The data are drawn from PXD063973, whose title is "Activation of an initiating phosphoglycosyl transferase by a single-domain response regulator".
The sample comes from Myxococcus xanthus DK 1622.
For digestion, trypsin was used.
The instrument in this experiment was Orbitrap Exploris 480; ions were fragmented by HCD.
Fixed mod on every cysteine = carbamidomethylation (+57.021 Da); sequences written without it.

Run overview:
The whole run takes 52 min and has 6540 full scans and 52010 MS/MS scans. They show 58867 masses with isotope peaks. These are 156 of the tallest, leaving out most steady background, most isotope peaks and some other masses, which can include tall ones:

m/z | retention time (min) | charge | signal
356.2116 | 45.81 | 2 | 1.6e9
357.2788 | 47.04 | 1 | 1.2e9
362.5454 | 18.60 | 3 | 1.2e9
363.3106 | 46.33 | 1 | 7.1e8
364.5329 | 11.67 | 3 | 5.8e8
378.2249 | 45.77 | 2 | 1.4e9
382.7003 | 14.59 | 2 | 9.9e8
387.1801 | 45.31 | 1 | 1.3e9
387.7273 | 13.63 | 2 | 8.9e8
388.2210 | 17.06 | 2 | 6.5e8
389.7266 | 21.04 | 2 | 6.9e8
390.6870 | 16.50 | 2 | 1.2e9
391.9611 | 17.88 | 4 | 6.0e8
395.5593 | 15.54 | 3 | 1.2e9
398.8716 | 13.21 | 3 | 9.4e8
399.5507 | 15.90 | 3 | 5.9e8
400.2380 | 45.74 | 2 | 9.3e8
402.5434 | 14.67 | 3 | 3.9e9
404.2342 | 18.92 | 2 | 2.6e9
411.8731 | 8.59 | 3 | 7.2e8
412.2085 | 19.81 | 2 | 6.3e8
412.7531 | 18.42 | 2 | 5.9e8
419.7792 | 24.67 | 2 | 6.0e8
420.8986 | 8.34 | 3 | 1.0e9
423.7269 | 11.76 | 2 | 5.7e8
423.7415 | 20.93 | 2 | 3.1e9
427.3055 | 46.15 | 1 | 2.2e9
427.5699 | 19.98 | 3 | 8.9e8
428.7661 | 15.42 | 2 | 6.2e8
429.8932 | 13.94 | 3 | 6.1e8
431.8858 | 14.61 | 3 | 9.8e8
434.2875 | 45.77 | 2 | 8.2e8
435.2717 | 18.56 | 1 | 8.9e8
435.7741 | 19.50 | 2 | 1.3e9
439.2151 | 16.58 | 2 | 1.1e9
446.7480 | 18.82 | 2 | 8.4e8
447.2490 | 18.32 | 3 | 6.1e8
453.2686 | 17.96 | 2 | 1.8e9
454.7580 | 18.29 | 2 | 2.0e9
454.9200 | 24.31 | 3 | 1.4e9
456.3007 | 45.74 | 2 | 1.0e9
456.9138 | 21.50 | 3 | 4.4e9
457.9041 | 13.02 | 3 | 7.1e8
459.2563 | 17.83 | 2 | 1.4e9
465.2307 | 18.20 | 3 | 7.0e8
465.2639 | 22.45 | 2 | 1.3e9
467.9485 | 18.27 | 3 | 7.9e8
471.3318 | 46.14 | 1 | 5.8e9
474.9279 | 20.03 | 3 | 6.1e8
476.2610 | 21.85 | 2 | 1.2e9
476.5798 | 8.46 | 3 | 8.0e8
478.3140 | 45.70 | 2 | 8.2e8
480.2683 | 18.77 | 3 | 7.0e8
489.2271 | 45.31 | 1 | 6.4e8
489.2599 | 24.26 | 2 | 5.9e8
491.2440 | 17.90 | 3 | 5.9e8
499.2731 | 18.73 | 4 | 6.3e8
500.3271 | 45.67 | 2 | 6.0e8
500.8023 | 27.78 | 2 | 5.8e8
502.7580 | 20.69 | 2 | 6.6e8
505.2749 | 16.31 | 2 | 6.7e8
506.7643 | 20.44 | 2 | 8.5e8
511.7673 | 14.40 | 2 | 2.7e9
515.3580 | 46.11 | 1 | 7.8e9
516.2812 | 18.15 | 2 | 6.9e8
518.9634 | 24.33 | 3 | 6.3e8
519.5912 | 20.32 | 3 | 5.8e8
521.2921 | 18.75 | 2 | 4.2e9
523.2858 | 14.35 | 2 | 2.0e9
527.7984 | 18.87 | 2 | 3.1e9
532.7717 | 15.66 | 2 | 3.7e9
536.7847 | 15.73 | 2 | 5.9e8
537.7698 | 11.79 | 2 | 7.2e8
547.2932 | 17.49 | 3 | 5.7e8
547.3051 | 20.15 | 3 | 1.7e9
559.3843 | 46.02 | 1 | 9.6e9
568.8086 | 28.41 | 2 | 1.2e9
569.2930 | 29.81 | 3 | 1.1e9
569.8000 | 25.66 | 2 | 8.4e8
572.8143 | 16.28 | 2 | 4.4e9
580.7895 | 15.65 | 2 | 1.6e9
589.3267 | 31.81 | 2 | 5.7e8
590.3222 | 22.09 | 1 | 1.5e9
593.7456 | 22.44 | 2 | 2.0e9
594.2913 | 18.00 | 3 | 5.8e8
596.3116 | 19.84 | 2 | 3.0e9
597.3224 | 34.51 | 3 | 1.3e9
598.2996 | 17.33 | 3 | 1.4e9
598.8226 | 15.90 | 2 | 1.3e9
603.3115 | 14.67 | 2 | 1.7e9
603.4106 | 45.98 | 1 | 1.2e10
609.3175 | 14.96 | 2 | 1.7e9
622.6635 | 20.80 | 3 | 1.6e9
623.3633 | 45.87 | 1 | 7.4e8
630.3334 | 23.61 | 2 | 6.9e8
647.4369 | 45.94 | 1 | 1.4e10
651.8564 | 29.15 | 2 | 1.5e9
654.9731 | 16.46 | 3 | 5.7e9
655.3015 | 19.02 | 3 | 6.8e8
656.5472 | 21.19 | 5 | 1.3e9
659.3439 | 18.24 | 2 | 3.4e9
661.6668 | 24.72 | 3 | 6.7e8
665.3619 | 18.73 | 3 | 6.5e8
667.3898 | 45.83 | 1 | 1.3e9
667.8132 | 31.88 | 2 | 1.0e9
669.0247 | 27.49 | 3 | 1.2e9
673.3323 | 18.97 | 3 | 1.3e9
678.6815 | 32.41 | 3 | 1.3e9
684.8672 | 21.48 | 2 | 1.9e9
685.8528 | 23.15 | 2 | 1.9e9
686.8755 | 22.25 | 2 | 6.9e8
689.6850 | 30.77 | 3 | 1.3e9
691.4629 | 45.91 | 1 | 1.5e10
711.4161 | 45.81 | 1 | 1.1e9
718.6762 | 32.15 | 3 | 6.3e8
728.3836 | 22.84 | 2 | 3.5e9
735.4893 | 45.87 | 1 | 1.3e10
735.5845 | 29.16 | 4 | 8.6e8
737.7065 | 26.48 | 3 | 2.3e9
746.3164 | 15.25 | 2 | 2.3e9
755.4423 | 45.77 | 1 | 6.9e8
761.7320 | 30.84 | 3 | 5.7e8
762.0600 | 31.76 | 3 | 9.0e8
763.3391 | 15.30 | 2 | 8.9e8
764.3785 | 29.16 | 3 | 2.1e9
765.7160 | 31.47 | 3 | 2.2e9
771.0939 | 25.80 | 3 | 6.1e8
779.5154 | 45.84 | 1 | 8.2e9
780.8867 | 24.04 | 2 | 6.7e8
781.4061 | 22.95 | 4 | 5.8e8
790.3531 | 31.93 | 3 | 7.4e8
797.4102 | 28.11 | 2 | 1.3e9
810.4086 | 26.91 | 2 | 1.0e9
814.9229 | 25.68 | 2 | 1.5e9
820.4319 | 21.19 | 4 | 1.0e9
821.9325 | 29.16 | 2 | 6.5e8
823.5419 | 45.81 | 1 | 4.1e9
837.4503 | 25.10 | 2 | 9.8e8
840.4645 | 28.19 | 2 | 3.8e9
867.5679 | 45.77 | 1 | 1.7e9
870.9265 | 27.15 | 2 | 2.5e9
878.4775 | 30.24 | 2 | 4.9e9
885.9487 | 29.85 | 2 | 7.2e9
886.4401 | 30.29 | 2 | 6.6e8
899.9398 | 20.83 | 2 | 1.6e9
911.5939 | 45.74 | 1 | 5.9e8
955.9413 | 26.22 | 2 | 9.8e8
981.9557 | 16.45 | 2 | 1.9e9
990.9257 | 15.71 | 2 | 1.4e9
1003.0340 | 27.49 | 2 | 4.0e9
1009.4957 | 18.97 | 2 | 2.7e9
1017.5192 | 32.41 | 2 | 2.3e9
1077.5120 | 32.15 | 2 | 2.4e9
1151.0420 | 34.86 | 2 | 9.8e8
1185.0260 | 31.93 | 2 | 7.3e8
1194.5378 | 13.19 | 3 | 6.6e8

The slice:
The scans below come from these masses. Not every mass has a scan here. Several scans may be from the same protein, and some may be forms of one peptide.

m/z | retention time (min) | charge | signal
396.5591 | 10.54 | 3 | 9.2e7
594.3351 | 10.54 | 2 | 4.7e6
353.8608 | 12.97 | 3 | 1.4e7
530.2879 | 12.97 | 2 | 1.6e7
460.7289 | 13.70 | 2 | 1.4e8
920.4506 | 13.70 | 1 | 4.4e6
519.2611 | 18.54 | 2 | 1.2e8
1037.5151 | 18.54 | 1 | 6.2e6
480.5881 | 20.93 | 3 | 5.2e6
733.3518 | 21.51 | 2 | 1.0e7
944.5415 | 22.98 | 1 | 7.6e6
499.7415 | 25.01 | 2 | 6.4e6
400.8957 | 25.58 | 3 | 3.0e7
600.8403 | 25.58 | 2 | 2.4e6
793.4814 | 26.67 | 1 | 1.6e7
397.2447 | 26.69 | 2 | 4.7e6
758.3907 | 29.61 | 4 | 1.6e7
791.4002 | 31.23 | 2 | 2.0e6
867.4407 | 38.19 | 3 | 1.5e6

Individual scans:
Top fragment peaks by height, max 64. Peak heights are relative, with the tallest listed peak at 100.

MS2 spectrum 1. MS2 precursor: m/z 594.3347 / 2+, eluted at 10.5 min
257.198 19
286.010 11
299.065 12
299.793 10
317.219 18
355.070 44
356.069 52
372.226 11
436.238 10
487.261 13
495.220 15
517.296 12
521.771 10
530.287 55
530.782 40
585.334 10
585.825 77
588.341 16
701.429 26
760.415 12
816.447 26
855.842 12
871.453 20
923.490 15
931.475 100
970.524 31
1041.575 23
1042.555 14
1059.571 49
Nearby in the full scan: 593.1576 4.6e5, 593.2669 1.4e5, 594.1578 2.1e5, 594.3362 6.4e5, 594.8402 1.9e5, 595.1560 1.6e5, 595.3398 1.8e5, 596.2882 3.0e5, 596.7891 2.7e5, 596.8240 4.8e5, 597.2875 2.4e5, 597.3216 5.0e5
Top hit: KKDDLAAEVAK (confident)
From: Elongation factor Ts (tsf, Q1D1I0)
Fragment ions: 931.48 is y9; 585.83 is precursor-NH3++; 530.29 is y10++; 1059.57 is y10; 970.52 is b9; 701.43 is y7; 816.45 is y8; 1041.58 is b10; 871.45 is b8; 257.20 is b2; 317.22 is y3; 588.34 is y6; 1042.56 is y10-NH3; 517.30 is y5; 372.23 is b3; 436.24 is b8++; 521.77 is y10-NH3++; 585.33 is precursor-H2O++

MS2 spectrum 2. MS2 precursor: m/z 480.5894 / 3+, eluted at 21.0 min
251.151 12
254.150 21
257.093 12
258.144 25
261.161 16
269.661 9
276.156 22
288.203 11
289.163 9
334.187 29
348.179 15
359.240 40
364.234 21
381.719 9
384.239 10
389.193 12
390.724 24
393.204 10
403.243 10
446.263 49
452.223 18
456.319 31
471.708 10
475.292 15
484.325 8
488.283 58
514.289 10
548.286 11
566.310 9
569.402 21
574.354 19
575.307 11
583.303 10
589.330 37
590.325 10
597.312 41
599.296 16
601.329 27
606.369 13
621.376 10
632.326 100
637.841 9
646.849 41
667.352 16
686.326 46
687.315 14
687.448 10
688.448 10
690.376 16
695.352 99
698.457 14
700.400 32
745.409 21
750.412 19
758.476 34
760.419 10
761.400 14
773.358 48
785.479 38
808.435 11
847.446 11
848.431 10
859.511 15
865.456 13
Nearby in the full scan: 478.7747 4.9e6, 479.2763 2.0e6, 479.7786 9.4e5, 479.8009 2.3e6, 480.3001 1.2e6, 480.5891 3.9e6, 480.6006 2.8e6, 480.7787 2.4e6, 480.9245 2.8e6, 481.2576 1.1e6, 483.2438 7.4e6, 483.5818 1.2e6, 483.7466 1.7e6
Top hit: FVRYELGEGIEK (confident)
From: Elongation factor Ts (tsf, Q1D1I0)
Fragment ions: 632.33 is y6; 695.35 is b5; 446.26 is y4; 597.31 is y10++; 646.85 is y11++; 258.14 is y2-H2O; 276.16 is y2; 745.41 is y7; 667.35 is a5; 348.18 is b5++; 865.46 is b7; 575.31 is y5; 847.45 is b7-H2O; 808.44 is b6; 548.29 is internal VRYE; 403.24 is b3; 848.43 is b7-NH3; 637.84 is y11-H2O++; 566.31 is b4
Likely co-fragmented peptide: LLHLSGETTEALR (3+, m/z 480.60): 288.20 is y2; 359.24 is y3; 364.23 is b3; 488.28 is y4; 589.33 is y5; 621.38 is b6; 690.38 is y6; 750.41 is b7

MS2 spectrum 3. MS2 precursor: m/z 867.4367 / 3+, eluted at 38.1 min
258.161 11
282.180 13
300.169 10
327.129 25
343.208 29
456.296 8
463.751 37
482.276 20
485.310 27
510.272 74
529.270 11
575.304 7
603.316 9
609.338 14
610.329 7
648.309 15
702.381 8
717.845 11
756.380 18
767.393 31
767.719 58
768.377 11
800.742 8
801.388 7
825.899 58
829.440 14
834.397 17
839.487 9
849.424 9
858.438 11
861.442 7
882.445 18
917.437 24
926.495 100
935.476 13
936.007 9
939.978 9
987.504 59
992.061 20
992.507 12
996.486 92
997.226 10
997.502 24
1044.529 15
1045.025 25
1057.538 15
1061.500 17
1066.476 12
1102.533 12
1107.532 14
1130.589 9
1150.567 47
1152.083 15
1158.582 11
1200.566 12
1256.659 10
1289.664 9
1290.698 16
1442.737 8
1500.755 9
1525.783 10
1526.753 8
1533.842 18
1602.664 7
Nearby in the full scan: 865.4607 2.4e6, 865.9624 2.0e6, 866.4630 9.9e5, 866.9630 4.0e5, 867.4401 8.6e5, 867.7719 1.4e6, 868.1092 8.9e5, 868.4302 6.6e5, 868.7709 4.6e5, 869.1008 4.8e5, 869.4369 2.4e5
Top hit: (pyro)-QVIWVPGNHELWTMPSEQPQLK (fairly confident)
From: Ser/Thr protein phosphatase family protein (MXAN_6105, Q1CZD3)
Fragment ions: 926.50 is y8; 996.49 is y17++; 510.27 is b4; 463.75 is y8++; 485.31 is y4; 997.50 is b9-NH3; 482.28 is a4; 648.31 is internal PGNHEL; 1057.54 is y9; 609.34 is b5; 829.44 is y7; 529.27 is y9++; 1158.58 is y10; 1256.66 is b11; 1442.74 is b12; 1526.75 is b13-NH3; 861.44 is precursor-H2O+++

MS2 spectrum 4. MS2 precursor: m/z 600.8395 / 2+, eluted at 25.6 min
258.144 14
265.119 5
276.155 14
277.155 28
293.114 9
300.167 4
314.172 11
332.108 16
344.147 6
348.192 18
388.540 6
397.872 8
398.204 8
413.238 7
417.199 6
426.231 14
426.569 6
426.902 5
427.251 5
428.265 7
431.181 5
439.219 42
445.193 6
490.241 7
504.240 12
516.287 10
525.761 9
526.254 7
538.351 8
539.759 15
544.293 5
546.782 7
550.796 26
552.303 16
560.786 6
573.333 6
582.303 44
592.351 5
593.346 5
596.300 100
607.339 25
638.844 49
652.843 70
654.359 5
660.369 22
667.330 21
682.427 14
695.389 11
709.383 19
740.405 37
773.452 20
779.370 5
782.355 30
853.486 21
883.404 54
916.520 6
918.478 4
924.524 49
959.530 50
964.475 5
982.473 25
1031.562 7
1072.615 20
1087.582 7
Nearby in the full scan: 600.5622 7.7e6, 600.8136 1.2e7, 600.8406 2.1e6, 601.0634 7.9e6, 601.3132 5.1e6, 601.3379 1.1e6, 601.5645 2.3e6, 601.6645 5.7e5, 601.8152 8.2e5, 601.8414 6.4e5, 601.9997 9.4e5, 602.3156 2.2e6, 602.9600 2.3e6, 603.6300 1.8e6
Top hit: LYAISDLHLR (confident)
From: Ser/Thr protein phosphatase family protein (MXAN_6105, Q1CZD3)
Fragment ions: 924.52 is y8; 740.41 is y6; 277.16 is b2; 853.49 is y7; 348.19 is b3; 538.35 is y4; 1087.58 is y9; 544.29 is y9++; 427.25 is y7++
Likely co-fragmented peptide: IAEVLRPHDCLIVTDDIYEK (4+, m/z 600.56): 276.16 is y2; 314.17 is b3; 413.24 is b4; 439.22 is y3; 552.30 is y4; 667.33 is y5; 682.43 is b6; 782.36 is y6; 883.40 is y7; 982.47 is y8; 1031.56 is b9

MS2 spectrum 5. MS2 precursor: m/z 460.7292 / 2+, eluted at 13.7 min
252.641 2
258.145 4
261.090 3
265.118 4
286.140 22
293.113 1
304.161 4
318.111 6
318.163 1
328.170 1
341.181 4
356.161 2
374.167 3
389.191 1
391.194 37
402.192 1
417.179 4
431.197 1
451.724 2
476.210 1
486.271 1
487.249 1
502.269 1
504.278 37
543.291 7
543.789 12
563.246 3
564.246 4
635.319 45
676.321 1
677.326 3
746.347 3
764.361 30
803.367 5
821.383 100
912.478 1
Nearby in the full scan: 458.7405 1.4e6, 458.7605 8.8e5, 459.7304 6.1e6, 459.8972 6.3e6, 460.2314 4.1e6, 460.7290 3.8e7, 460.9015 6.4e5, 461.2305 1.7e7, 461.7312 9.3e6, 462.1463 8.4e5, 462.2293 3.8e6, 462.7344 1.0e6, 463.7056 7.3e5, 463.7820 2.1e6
Top hit: VGEMISER (confident)
From: Elongation factor Ts (tsf, Q1D1I0)
Fragment ions: 821.38 is y7; 635.32 is y5; 504.28 is y4; 391.19 is y3; 764.36 is y6; 286.14 is b3; 318.11 is internal GEM; 803.37 is y7-H2O; 417.18 is b4; 258.15 is a3; 304.16 is y2; 374.17 is y3-NH3; 261.09 is internal EM; 252.64 is y4++; 451.72 is precursor-H2O++; 318.16 is y5++; 487.25 is y4-NH3; 402.19 is y7-H2O++; 486.27 is y4-H2O; 431.20 is internal GEMI

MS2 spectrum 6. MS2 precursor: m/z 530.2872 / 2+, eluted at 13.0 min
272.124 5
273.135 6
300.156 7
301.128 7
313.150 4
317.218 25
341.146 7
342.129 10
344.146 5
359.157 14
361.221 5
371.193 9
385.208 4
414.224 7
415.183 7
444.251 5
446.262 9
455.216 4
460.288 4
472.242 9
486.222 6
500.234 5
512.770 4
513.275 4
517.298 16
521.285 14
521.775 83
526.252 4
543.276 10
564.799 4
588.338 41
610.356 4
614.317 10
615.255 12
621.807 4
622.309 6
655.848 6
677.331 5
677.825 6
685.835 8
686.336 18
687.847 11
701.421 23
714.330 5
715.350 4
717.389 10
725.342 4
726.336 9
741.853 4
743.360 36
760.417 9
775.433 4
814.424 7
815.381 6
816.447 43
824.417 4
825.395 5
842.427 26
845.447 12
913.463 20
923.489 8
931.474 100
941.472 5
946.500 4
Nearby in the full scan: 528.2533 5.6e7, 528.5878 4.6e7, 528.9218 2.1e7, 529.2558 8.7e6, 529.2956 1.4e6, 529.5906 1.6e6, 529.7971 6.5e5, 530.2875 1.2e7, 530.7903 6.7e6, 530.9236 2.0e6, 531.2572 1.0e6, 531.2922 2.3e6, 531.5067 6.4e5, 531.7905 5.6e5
Against scan 1, this peptide measures about 128.10 Da lighter. The peaks in common include scan 1's y3, y5, y6, y7, y8 and y9. Shifted by that mass: scan 1's b8 to 743.36 (b7 here), b9 to 842.43 (b8 here), b10 to 913.46 (b9 here).
Top hit: KDDLAAEVAK (confident)
From: Elongation factor Ts (tsf, Q1D1I0)
Fragment ions: 931.47 is y9; 521.78 is precursor-NH3++; 816.45 is y8; 588.34 is y6; 743.36 is b7; 842.43 is b8; 317.22 is y3; 701.42 is y7; 913.46 is b9; 517.30 is y5; 359.16 is b3; 521.29 is precursor-H2O++; 342.13 is b3-NH3; 543.28 is b5; 614.32 is b6; 726.34 is b7-NH3; 472.24 is b4; 371.19 is internal DLAA; 446.26 is y4; 341.15 is b3-H2O; 300.16 is internal DLA; 415.18 is internal DDLA; 825.40 is b8-NH3; 344.15 is internal DDL; 272.12 is internal AAE; 725.34 is b7-H2O; 455.22 is b4-NH3; 526.25 is b5-NH3; 824.42 is b8-H2O; 385.21 is internal LAAE
Likely co-fragmented peptide: LTQEQVSVR (2+, m/z 530.29): 361.22 is y3; 460.29 is y4; 717.39 is y6; 845.45 is y7; 946.50 is y8

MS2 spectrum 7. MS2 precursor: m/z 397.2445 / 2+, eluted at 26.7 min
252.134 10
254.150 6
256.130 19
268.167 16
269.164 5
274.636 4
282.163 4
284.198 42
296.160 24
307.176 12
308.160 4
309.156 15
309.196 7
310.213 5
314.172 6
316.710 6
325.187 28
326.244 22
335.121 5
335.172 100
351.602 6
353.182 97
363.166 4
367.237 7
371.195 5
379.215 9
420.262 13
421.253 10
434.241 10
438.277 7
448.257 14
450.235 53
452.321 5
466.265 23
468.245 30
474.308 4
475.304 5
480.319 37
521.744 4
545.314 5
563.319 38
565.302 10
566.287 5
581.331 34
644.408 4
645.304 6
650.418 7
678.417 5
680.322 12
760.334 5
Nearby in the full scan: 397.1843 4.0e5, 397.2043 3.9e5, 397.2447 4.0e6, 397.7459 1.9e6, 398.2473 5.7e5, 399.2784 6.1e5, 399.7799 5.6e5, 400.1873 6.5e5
Top hit: VILPGPTP (confident)
From: Ser/Thr protein phosphatase family protein (MXAN_6105, Q1CZD3)
Fragment ions: 353.18 is y4-H2O; 450.24 is y5-H2O; 563.32 is y6-H2O; 480.32 is b5; 581.33 is y6; 468.25 is y5; 296.16 is y3-H2O; 326.24 is b3; 256.13 is internal GPT; 268.17 is internal LPG; 252.13 is internal PGP; 314.17 is y3; 678.42 is b7; 371.20 is y4; 452.32 is a5

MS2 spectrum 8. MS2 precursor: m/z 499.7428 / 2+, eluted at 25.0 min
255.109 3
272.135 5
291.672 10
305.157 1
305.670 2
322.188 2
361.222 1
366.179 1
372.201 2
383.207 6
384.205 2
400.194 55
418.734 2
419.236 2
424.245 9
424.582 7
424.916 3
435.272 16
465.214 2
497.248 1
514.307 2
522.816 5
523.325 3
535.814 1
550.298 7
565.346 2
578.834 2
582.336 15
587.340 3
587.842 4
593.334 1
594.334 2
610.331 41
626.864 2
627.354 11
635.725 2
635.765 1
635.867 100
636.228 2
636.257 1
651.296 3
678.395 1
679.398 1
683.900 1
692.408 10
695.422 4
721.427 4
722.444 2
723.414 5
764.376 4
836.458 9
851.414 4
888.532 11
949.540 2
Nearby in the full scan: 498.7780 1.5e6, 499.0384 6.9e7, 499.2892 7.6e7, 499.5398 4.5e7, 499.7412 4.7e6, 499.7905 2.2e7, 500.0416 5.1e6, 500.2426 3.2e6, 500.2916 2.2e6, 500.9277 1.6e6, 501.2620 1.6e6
Top hit: FSIWCGTK (fairly confident)
From: Ser/Thr protein phosphatase family protein (MXAN_6105, Q1CZD3)
Fragment ions: 764.38 is y6; 851.41 is y7; 651.30 is y5; 465.21 is y4
Likely co-fragmented peptide: DRQPLIPERPIKDIFR (4+, m/z 499.04): 272.14 is b2; 322.19 is y2; 400.19 is b3; 435.27 is y3; 497.25 is b4; 550.30 is y4; 610.33 is b5; 678.40 is y5; 723.41 is b6; 888.53 is y7

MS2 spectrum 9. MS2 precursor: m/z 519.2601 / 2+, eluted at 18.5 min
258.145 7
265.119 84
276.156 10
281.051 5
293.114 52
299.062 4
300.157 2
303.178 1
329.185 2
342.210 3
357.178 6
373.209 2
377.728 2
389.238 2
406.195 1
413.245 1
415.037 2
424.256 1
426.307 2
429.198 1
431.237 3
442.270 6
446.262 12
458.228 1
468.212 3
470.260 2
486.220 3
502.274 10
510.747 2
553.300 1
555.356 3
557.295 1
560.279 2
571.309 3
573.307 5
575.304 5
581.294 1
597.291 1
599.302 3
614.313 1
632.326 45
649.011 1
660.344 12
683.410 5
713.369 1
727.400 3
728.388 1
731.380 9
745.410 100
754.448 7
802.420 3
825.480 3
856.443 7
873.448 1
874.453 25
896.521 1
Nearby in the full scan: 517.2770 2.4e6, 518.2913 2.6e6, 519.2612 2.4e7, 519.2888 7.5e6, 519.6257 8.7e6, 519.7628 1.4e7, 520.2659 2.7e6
Compared with scan 2, the neutral mass is about 402.24 Da lighter. The peaks in common include scan 2's y2, y4, y5, y6 and y7. Shifted by that mass: that scan's b5 to 293.11 (b2 here), b6 to 406.20 (b3 here).
Top hit: YELGEGIEK (confident)
From: Elongation factor Ts (tsf, Q1D1I0)
Fragment ions: 745.41 is y7; 265.12 is a2; 293.11 is b2; 632.33 is y6; 874.45 is y8; 446.26 is y4; 276.16 is y2; 856.44 is y8-H2O; 258.15 is y2-H2O; 357.18 is internal LGEG; 575.30 is y5; 727.40 is y7-H2O; 373.21 is y7++; 510.75 is precursor-NH3++; 389.24 is y3; 300.16 is internal ELG; 728.39 is y7-NH3; 557.30 is y5-H2O; 614.31 is y6-H2O; 406.20 is b3; 429.20 is internal ELGE
Likely co-fragmented peptide: KLALEQAAASAAQQR (3+, m/z 519.29): 303.18 is y2; 426.31 is b4; 431.24 is y3; 502.27 is y4; 573.31 is y5; 660.34 is y6; 683.41 is b6; 731.38 is y7; 754.45 is b7; 802.42 is y8; 825.48 is b8; 896.52 is b9

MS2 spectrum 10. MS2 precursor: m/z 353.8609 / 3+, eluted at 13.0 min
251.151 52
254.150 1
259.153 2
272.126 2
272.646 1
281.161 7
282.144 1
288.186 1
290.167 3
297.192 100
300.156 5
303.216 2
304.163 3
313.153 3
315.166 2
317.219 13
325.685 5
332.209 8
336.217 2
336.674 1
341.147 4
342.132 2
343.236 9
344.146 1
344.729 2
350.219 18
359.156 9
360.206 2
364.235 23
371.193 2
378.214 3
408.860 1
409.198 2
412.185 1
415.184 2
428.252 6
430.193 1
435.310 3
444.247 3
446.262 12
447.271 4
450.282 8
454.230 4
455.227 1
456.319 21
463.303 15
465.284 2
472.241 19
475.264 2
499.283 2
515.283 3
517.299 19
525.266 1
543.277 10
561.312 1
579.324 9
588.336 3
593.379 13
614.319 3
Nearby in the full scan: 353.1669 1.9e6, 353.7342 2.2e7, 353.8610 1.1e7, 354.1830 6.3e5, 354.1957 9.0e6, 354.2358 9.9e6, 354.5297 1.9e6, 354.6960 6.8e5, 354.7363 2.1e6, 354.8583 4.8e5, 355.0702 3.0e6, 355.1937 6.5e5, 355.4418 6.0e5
Same neutral mass as scan 6, in a different charge state and at about the same time. Recurring here: that scan's b3, b4, b5, b6, y3, y4, y5 and y6.
Top hit: KDDLAAEVAK (confident)
From: Elongation factor Ts (tsf, Q1D1I0)
Fragment ions: 517.30 is y5; 472.24 is b4; 317.22 is y3; 446.26 is y4; 543.28 is b5; 359.16 is b3; 428.25 is y4-H2O; 300.16 is internal DLA; 341.15 is b3-H2O; 454.23 is b4-H2O; 588.34 is y6; 515.28 is a5; 614.32 is b6; 444.25 is a4; 259.15 is y5++; 371.19 is internal DLAA; 499.28 is y5-H2O; 342.13 is b3-NH3; 415.18 is internal DDLA; 272.13 is internal AAE; 344.15 is internal DDL; 525.27 is b5-H2O

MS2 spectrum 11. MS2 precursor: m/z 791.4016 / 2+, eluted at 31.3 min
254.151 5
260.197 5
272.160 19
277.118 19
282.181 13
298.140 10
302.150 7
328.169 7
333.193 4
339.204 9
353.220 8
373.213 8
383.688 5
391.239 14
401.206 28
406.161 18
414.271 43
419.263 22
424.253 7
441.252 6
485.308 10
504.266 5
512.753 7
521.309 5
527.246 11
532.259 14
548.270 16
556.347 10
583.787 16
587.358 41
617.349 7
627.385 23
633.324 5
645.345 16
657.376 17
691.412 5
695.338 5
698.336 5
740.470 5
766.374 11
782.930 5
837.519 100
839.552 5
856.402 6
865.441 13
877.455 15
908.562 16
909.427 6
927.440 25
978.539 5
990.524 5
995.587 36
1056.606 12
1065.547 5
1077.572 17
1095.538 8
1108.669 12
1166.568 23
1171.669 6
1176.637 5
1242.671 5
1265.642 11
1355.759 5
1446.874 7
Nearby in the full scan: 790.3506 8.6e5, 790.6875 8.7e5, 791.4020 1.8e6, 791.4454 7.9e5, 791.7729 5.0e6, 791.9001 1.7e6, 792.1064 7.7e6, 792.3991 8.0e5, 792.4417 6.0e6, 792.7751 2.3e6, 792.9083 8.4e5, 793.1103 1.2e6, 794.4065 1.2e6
Top hit: FEEVSLGYPVQWK (fairly confident)
From: Ser/Thr protein phosphatase family protein (MXAN_6105, Q1CZD3)
Fragment ions: 277.12 is b2; 406.16 is b3; 1077.57 is y9; 657.38 is y5; 877.46 is y7; 1176.64 is y10; 333.19 is y2
Likely co-fragmented peptide: SLAEPEASAAPAAVISAPIAAAPVAK (3+, m/z 791.77): 272.16 is b3; 414.27 is y4; 485.31 is y5; 556.35 is y6; 627.39 is y7; 698.34 is b7; 740.47 is y8; 837.52 is y9; 856.40 is b9; 908.56 is y10; 927.44 is b10; 995.59 is y11; 1095.54 is b12; 1108.67 is y12; 1166.57 is b13; 1265.64 is b14; 1446.87 is y16

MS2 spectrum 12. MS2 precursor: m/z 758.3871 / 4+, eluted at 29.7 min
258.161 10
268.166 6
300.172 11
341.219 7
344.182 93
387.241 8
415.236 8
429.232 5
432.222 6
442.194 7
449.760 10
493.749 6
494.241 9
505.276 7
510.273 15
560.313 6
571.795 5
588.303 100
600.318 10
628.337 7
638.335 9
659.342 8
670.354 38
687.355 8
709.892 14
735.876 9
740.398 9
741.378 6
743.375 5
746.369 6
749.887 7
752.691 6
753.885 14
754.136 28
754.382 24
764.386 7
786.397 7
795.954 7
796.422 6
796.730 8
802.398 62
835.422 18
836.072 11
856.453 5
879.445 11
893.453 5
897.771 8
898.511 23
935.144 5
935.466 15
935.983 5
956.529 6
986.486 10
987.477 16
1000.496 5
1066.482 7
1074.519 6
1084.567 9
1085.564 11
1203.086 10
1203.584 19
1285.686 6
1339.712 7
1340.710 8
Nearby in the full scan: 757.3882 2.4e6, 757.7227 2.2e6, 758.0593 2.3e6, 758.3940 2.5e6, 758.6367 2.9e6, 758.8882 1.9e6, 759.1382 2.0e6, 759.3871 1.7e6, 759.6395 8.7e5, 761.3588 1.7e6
Top hit: QVIWVPGNHELWTMPSEQPQLKGEAR (confident)
From: Ser/Thr protein phosphatase family protein (MXAN_6105, Q1CZD3)
Fragment ions: 802.40 is y21+++; 670.35 is y12++; 754.14 is precursor-NH3++++; 754.38 is precursor-NH3++++ M+1; 898.51 is y8; 1203.58 is y21++ M+1; 835.42 is y22+++; 510.27 is b4-NH3; 753.89 is precursor-H2O++++; 300.17 is y8+++; 879.45 is y15++; 1203.09 is y21++; 449.76 is y8++; 735.88 is y13++; 494.24 is internal NHEL; 1340.71 is y12 M+1; 786.40 is y14++; 505.28 is y9-NH3++; 1339.71 is y12; 341.22 is b3; 628.34 is b11-H2O++; 442.19 is internal PSEQ; 432.22 is y4; 560.31 is y5; 1000.50 is y17++; 571.80 is b10-H2O++; 935.14 is y24+++; 935.98 is y16++
Likely co-fragmented peptide: ARTEGLDLVEISPMASPPVCK (3+, m/z 757.39): 600.32 is y5; 687.36 is y6; 743.38 is b7; 856.45 is b8; 986.49 is y9; 1084.57 is b10

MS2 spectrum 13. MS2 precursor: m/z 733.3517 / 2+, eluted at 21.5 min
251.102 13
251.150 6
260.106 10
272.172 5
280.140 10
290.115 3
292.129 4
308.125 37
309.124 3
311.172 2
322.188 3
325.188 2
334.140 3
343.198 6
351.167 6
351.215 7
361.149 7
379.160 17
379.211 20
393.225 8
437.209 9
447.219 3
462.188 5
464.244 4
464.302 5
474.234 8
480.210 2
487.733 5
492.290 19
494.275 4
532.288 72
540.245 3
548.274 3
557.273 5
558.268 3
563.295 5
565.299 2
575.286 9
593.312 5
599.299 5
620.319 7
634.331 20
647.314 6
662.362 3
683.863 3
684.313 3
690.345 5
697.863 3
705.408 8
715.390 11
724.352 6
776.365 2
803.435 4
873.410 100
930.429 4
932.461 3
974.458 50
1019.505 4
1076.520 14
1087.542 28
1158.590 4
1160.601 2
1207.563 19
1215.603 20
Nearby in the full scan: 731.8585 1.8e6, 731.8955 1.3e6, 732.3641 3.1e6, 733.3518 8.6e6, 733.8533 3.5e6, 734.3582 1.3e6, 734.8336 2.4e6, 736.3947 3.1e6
Top hit: SYGALTPEDPYPR (confident)
From: Ser/Thr protein phosphatase family protein (MXAN_6105, Q1CZD3)
Fragment ions: 873.41 is y7; 532.29 is y4; 974.46 is y8; 308.13 is b3; 1087.54 is y9; 1215.60 is y11; 379.16 is b4; 251.10 is b2; 575.29 is b6-H2O; 437.21 is y7++; 474.23 is b5-H2O; 361.15 is b4-H2O; 351.17 is a4; 343.20 is internal GALT; 647.31 is y5; 724.35 is precursor-H2O++; 272.17 is y2; 690.35 is b7; 487.73 is y8++; 599.30 is y11-H2O++; 292.13 is internal YGA; 290.12 is b3-H2O; 776.37 is y6

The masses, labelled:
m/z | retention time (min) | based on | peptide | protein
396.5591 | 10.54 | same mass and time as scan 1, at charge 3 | KKDDLAAEVAK | tsf
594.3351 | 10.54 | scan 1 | KKDDLAAEVAK | tsf
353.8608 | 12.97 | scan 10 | KDDLAAEVAK | tsf
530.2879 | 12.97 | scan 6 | KDDLAAEVAK | tsf
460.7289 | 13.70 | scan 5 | VGEMISER | tsf
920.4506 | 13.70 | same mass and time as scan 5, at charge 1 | VGEMISER | tsf
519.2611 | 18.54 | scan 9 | YELGEGIEK | tsf
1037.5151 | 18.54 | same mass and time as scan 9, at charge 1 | YELGEGIEK | tsf
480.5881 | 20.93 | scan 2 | FVRYELGEGIEK | tsf
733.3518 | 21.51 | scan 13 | SYGALTPEDPYPR | Ser/Thr protein phosphatase family protein (Q1CZD3)
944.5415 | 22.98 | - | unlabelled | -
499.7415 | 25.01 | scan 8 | FSIWCGTK | Ser/Thr protein phosphatase family protein (Q1CZD3)
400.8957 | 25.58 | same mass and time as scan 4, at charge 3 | LYAISDLHLR | Ser/Thr protein phosphatase family protein (Q1CZD3)
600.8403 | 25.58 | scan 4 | LYAISDLHLR | Ser/Thr protein phosphatase family protein (Q1CZD3)
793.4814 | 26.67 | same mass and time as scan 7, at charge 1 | VILPGPTP | Ser/Thr protein phosphatase family protein (Q1CZD3)
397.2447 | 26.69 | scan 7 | VILPGPTP | Ser/Thr protein phosphatase family protein (Q1CZD3)
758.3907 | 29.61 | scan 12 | QVIWVPGNHELWTMPSEQPQLKGEAR | Ser/Thr protein phosphatase family protein (Q1CZD3)
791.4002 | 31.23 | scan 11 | FEEVSLGYPVQWK | Ser/Thr protein phosphatase family protein (Q1CZD3)
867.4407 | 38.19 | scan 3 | (pyro)-QVIWVPGNHELWTMPSEQPQLK | Ser/Thr protein phosphatase family protein (Q1CZD3)

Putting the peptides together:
- Scans 1, 2, 5, 6, 9 and 10: 5 peptides of Elongation factor Ts (tsf, Q1D1I0). These scans cover residues 170-177 and 190-212 of its 217 residues.
- Scans 3, 4, 7, 8, 11, 12 and 13: 7 peptides of Ser/Thr protein phosphatase family protein (MXAN_6105, Q1CZD3). These scans cover residues 3-12, 57-82, 92-104, 205-212, 244-256 and 269-276 of its 276 residues.